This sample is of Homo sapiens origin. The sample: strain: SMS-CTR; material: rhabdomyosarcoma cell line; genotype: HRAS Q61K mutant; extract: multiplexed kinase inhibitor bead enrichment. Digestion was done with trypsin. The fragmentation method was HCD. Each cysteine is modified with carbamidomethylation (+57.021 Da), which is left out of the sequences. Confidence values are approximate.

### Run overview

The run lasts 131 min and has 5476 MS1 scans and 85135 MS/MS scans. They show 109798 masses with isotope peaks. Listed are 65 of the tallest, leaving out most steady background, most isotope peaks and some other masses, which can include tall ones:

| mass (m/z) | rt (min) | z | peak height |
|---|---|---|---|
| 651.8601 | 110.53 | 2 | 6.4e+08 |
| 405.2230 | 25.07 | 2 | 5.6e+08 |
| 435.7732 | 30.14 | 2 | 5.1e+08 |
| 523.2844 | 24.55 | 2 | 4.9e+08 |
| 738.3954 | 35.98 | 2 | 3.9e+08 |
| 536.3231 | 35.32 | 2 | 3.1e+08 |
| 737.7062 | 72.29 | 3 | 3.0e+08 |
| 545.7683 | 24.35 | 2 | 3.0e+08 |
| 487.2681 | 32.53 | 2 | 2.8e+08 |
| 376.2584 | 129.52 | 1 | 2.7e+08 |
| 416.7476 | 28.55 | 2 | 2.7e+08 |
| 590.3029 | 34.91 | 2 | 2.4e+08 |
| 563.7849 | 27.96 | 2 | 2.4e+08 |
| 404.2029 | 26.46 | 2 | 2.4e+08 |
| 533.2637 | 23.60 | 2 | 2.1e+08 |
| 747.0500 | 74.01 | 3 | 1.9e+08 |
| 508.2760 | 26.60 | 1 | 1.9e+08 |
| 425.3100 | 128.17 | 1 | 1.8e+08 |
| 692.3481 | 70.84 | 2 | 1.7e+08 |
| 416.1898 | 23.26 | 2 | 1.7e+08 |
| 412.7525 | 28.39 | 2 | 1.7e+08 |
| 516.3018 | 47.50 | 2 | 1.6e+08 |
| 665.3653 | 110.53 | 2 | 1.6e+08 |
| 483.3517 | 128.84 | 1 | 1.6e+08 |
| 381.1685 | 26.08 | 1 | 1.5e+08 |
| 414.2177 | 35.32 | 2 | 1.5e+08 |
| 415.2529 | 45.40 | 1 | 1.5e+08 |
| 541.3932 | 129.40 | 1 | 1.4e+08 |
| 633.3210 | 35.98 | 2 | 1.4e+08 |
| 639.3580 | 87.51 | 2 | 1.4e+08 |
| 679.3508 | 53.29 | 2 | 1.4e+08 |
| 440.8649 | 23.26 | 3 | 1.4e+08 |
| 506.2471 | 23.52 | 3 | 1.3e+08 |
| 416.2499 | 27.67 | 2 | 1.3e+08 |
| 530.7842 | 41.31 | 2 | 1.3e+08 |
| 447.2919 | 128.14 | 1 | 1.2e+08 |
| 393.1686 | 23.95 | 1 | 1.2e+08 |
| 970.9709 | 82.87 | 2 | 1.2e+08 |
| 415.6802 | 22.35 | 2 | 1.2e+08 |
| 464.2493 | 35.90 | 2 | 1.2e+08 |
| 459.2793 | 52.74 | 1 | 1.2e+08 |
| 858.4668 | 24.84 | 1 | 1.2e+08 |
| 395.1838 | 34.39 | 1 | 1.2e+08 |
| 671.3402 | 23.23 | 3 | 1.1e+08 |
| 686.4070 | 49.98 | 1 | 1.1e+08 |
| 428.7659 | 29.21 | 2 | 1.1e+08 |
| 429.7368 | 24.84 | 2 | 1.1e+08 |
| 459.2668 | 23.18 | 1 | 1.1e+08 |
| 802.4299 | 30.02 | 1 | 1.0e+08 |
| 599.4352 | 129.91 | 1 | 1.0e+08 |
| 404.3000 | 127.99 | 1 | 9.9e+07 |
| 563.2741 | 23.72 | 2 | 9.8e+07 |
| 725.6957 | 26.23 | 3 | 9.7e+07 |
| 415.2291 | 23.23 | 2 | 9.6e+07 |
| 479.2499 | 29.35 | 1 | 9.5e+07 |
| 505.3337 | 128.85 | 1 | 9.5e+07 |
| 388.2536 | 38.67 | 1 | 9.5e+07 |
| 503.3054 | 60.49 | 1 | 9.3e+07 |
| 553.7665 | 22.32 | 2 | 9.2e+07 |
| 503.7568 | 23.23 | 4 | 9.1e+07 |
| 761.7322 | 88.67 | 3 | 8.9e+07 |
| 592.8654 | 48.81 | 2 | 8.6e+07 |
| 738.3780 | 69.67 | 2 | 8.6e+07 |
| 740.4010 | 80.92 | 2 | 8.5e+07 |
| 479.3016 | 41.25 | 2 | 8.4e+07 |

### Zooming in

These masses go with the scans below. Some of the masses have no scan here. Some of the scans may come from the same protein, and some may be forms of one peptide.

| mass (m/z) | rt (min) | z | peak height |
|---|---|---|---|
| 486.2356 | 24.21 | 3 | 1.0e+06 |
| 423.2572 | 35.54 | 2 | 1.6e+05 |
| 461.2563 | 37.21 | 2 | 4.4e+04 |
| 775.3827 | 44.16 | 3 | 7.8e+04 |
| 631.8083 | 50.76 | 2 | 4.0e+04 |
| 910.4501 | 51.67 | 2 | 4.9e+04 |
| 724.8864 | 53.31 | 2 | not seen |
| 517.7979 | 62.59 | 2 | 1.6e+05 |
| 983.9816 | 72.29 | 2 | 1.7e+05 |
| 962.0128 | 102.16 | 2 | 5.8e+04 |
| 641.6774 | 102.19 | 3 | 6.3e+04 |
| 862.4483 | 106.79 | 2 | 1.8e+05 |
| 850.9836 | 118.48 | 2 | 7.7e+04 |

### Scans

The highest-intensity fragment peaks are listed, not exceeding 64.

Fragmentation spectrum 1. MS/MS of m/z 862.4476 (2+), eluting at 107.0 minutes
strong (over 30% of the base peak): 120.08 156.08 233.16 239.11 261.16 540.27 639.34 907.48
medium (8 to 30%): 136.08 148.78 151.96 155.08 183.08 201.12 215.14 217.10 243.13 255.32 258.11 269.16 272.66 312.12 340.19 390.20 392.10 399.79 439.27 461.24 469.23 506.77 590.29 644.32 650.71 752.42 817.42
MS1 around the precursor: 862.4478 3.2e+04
Call: FIEAEQVPELEAVLH
Assignment confidence: 0.99
Alternatives: n/a
Ions assigned:
ion	m/z
a2	233.16
y8	907.48
internal PELEAV	639.34
imm(F)	120.08
b2	261.16
internal PELEA	540.27
y1	156.08
b3	390.20
internal PEL	340.19
internal IE	243.13
internal IE-CO	215.14
internal EQ	258.11
internal PELE	469.23
b7	817.42
b5	590.29
b4	461.24
y2	269.16
y4	439.27

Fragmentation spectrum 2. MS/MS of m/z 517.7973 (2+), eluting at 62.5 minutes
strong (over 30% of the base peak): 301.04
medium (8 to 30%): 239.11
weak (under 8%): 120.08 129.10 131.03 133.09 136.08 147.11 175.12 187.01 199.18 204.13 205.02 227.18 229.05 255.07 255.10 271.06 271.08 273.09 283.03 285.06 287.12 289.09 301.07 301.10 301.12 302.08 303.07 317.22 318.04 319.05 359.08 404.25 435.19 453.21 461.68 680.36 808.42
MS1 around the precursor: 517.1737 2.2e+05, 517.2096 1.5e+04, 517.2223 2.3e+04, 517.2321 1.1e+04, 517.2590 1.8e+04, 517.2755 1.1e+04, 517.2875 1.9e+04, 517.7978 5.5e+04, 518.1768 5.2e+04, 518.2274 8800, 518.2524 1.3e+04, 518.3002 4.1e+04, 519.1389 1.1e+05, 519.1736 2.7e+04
Call: LLGAFESLGK
Assignment confidence: 0.90
Alternatives: n/a
Ions assigned:
ion	m/z
a2	199.18
y8	808.42
imm(F)	120.08
y1-H2O	129.10
b2	227.18
y1	147.11
y3	317.22
y2	204.13
y4	404.25
y6	680.36

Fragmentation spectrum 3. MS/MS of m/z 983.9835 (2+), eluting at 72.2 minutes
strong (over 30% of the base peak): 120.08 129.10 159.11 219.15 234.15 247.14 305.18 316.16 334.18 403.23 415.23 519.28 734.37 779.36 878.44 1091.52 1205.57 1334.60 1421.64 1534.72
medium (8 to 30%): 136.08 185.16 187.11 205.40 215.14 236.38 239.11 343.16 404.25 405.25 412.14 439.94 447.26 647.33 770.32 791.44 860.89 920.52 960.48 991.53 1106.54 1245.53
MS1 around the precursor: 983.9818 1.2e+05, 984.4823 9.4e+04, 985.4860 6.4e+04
Call: FVSVLSENDELSQDVASK
Assignment confidence: 0.99
Alternatives: n/a
Ions assigned:
ion	m/z
b3-H2O	316.16
a2	219.15
b3	334.18
y13	1421.64
imm(F)	120.08
b4-H2O	415.23
b2	247.14
y3	305.18
y7	734.37
y14	1534.72
y5	519.28
y11	1205.57
y2	234.15
internal VS-CO	159.11
y12	1334.60
y1-H2O	129.10
y10	1091.52
internal VS	187.11
y4	404.25
y6	647.33
internal QDV	343.16

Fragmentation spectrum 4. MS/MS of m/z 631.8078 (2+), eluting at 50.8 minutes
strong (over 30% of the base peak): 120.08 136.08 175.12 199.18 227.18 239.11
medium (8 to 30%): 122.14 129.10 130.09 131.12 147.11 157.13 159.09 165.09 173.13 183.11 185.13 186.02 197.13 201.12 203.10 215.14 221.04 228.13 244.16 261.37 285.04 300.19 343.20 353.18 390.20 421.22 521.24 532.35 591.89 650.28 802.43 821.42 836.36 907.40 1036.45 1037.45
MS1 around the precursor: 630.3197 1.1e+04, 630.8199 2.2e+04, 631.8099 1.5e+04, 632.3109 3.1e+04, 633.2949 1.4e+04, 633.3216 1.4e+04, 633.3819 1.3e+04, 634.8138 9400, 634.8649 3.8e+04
Call: ILEAWEMNEK
Assignment confidence: 0.99
Alternatives: n/a
Ions assigned:
ion	m/z
a2	199.18
b2	227.18
y5	650.28
y1-H2O	129.10
imm(W)	159.09
y4	521.24
y8 isotope	1037.45
y8	1036.45
y6	836.36
y1	147.11
y3	390.20
y7	907.40
y1-NH3	130.09

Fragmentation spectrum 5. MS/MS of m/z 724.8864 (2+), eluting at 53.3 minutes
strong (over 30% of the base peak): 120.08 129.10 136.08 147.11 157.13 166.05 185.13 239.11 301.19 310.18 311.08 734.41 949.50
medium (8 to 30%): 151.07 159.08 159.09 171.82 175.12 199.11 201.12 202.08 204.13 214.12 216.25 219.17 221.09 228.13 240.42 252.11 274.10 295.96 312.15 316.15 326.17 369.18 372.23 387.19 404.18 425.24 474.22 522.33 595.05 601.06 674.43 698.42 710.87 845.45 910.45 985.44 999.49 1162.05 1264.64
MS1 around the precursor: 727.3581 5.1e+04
Call: LASDLSQPDLVYK
Assignment confidence: 0.99
Alternatives: n/a
Ions assigned:
ion	m/z
y6	734.41
y8	949.50
b2	185.13
a2	157.13
y1	147.11
y1-H2O	129.10
imm(Y)	136.08
y2	310.18
internal PDL	326.17
internal SDL	316.15
internal PDLV	425.24
b4-H2O	369.18
y11	1264.64
b4	387.19
y7-NH3	845.45
internal ASD	274.10
y4	522.33

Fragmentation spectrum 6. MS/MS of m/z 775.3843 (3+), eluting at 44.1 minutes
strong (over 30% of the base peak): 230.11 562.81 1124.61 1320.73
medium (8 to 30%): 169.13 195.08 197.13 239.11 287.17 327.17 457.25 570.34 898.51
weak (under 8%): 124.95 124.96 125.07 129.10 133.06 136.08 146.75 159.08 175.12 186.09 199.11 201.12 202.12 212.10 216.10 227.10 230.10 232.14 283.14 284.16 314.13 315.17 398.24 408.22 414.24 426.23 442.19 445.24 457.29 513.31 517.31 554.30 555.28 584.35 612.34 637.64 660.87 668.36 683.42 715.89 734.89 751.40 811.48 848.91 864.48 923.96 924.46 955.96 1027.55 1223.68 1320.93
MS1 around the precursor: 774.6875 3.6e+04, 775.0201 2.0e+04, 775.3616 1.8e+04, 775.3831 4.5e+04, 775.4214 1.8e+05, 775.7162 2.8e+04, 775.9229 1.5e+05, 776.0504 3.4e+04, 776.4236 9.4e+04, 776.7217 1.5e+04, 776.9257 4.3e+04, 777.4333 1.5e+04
Call: SAGVVPTSQSLADM[Oxidation]QDHAPAIGR
Assignment confidence: 0.90
Alternatives: n/a
Ions assigned:
ion	m/z
a4	287.17
b4	315.17
b3	216.10
y5	513.31
y18++	955.96
y18-CH4SO++ isotope	924.46
y1	175.12
y18-CH4SO++	923.96
b2	159.08
y6	584.35
y2	232.14
b5	414.24

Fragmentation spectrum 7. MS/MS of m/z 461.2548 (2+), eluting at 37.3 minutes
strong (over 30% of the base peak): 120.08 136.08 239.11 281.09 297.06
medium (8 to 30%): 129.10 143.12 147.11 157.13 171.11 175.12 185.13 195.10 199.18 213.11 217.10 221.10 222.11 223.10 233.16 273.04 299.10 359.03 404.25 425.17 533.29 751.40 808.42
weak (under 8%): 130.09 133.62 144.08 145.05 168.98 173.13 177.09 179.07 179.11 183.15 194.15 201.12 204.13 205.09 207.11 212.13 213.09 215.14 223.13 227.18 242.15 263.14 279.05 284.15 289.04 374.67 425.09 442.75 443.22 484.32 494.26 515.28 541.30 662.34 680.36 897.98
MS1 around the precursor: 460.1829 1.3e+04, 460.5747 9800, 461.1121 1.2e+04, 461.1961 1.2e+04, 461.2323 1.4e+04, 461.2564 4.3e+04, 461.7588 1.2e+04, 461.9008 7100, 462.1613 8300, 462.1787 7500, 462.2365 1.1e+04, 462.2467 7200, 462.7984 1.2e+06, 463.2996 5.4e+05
Relative to scan 2, this peptide measures about 113.08 Da lighter. Recurring here: scan 2's y1, y2, y4, y6 and y8.
Call: LGAFESLGK
Assignment confidence: 0.99
Alternatives: n/a
Ions assigned:
ion	m/z
imm(F)	120.08
y8	808.42
b2	171.11
y1-H2O	129.10
a2	143.12
y1	147.11
y4	404.25
y7	751.40
y5	533.29
y6	680.36
y2	204.13
y1-NH3	130.09
b3	242.15
y5-H2O	515.28

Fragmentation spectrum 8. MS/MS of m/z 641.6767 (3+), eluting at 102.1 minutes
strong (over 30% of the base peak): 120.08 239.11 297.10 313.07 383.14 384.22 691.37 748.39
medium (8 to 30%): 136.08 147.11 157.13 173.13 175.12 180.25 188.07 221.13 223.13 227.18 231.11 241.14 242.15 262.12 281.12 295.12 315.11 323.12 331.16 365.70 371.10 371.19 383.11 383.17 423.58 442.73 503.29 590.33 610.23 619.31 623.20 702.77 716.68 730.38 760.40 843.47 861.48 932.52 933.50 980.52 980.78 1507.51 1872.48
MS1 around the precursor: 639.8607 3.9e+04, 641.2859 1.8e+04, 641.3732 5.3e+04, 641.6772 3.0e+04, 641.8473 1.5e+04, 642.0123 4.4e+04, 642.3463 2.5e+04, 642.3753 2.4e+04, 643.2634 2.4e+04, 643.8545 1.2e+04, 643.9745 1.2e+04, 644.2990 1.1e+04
Call: FTIGEAITSAAIGTSSVAAR
Assignment confidence: 0.90
Alternatives: n/a
Ions assigned:
ion	m/z
y8	748.39
y7	691.37
imm(F)	120.08
y6	590.33
y9	861.48
a2	221.13
y10	932.52
internal IGEA	371.19
y8-H2O	730.38
y8-H2O++	365.70
internal TSAA	331.16
y9-H2O	843.47
y5	503.29
b6	619.31
internal AIG	242.15
y1	175.12
b2-H2O	231.11

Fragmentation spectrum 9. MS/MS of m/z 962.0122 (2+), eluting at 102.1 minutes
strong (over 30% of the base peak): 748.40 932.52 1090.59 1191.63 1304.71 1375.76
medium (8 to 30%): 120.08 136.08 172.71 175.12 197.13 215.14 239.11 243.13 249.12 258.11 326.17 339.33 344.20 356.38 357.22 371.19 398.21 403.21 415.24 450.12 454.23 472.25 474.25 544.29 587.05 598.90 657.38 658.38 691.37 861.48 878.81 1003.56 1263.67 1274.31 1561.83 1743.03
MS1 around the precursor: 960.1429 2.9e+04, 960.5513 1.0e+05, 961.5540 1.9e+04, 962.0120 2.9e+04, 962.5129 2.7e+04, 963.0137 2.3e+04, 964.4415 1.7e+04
Same neutral mass as scan 8, in a different charge state and at about the same time. Recurring here: scan 8's y1, y7, y8, y9 and y10.
Call: FTIGEAITSAAIGTSSVAAR
Assignment confidence: 0.99
Alternatives: n/a
Ions assigned:
ion	m/z
y13	1191.63
y14	1304.71
y12	1090.59
y8	748.40
y10	932.52
y15	1375.76
y9	861.48
y11	1003.56
internal TI	215.14
y17	1561.83
b2	249.12
internal IGEA	371.19
internal TI-H2O	197.13
internal GEA	258.11
y1	175.12
y7	691.37
imm(F)	120.08
b3-H2O	344.20

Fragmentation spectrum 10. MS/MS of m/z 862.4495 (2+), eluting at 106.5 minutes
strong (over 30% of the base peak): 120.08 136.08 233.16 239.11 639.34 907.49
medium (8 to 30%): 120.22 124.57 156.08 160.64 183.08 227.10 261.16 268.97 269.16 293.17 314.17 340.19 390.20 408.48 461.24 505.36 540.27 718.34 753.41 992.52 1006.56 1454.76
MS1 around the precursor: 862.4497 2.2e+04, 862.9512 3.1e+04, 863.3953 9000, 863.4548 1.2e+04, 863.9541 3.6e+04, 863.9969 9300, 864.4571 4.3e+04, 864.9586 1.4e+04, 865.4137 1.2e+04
The same precursor as scan 1. Recurring here: scan 1's b2, b3, b4, y1, y2 and y8.
Call: FIEAEQVPELEAVLH
Assignment confidence: 0.99
Alternatives: n/a
Ions assigned:
ion	m/z
y8	907.49
a2	233.16
imm(F)	120.08
internal PELEAV	639.34
internal PELEA	540.27
b2	261.16
y2	269.16
b3	390.20
internal PE	227.10
y1	156.08
y9	1006.56
b6	718.34
b4	461.24
internal IEA	314.17
internal PEL	340.19

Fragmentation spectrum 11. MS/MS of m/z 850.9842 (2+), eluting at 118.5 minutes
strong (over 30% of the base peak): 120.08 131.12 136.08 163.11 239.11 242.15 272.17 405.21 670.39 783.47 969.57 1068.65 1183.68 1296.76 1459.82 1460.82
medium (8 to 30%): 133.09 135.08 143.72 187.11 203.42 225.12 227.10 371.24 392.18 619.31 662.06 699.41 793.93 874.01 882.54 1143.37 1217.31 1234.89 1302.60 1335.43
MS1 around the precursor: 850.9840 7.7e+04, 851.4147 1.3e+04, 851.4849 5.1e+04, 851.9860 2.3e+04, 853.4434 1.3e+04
Call: LQYLDVSVLGELVPR
Assignment confidence: 0.99
Alternatives: n/a
Ions assigned:
ion	m/z
b2	242.15
y9	969.57
y11	1183.68
y13 isotope	1460.82
y13	1459.82
y2	272.17
y10	1068.65
b3	405.21
y7	783.47
y6	670.39
imm(Y)	136.08
y12	1296.76
y8	882.54
y3	371.24
b2-NH3	225.12
internal YLD	392.18
internal VS	187.11

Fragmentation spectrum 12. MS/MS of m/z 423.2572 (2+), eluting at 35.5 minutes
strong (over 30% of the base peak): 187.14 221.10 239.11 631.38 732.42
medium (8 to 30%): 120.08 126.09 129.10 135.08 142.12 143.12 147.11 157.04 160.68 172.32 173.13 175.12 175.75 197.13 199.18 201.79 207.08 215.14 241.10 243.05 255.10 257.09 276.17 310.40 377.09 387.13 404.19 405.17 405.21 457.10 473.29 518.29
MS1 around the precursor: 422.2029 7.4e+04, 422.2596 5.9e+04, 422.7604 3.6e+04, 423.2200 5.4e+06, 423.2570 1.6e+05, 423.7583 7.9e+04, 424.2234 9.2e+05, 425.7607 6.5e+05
Call: LTLLETR
Assignment confidence: 0.99
Alternatives: n/a
Ions assigned:
ion	m/z
y5	631.38
a2	187.14
y6	732.42
y4	518.29
y2	276.17
y3	405.21
b2-H2O	197.13
b2	215.14
y1	175.12

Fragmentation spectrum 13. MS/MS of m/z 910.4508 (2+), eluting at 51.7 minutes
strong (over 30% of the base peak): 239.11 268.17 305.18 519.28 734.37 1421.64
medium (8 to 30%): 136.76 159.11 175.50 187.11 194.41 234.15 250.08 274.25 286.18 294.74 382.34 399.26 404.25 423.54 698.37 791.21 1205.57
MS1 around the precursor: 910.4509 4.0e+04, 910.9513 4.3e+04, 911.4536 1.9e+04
Compared with scan 3, this peptide measures about 147.07 Da lighter. Shared peaks include that scan's y2, y3, y4, y5, y7, y11 and y13. Shifted by that mass: scan 3's b3 to 187.11 (b2 here).
Call: VSVLSENDELSQDVASK
Assignment confidence: 0.99
Alternatives: n/a
Ions assigned:
ion	m/z
b3-H2O	268.17
y13	1421.64
y3	305.18
y7	734.37
y5	519.28
y2	234.15
y11	1205.57
b3	286.18
b2	187.11
b4	399.26
a2	159.11
y4	404.25

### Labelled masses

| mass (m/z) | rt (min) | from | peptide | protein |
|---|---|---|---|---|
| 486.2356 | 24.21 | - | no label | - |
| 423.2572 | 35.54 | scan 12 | LTLLETR | PPP6R3 (or a close relative) |
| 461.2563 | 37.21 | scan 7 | LGAFESLGK | ECPAS |
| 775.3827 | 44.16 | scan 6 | SAGVVPTSQSLADM[Oxidation]QDHAPAIGR | ECPAS |
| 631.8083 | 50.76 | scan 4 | ILEAWEMNEK | PPP6R3 |
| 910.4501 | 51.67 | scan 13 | VSVLSENDELSQDVASK | ECPAS |
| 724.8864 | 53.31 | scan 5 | LASDLSQPDLVYK | ECPAS |
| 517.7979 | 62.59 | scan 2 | LLGAFESLGK | ECPAS |
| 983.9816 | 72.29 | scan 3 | FVSVLSENDELSQDVASK | ECPAS |
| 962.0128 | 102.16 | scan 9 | FTIGEAITSAAIGTSSVAAR | ECPAS |
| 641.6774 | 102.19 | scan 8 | FTIGEAITSAAIGTSSVAAR | ECPAS |
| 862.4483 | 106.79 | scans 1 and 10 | FIEAEQVPELEAVLH | ECPAS |
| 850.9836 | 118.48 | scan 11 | LQYLDVSVLGELVPR | ECPAS |

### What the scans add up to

- Scans 1, 2, 3, 5, 6, 7, 8, 9, 10, 11 and 13: 9 peptides of Proteasome adapter and scaffold protein ECM29 (ECPAS, Q5VYK3). These scans cover residues 250-264, 606-628, 898-917, 990-1007, 1072-1084, 1348-1362 and 1692-1701 of its 1845 residues.
- Scans 4 and 12: 2 peptides of Serine/threonine-protein phosphatase 6 regulatory subunit 3 (PPP6R3, Q5H9R7). These scans cover residues 273-279 and 437-446 of its 873 residues. 1 of the peptides could also come from a close relative.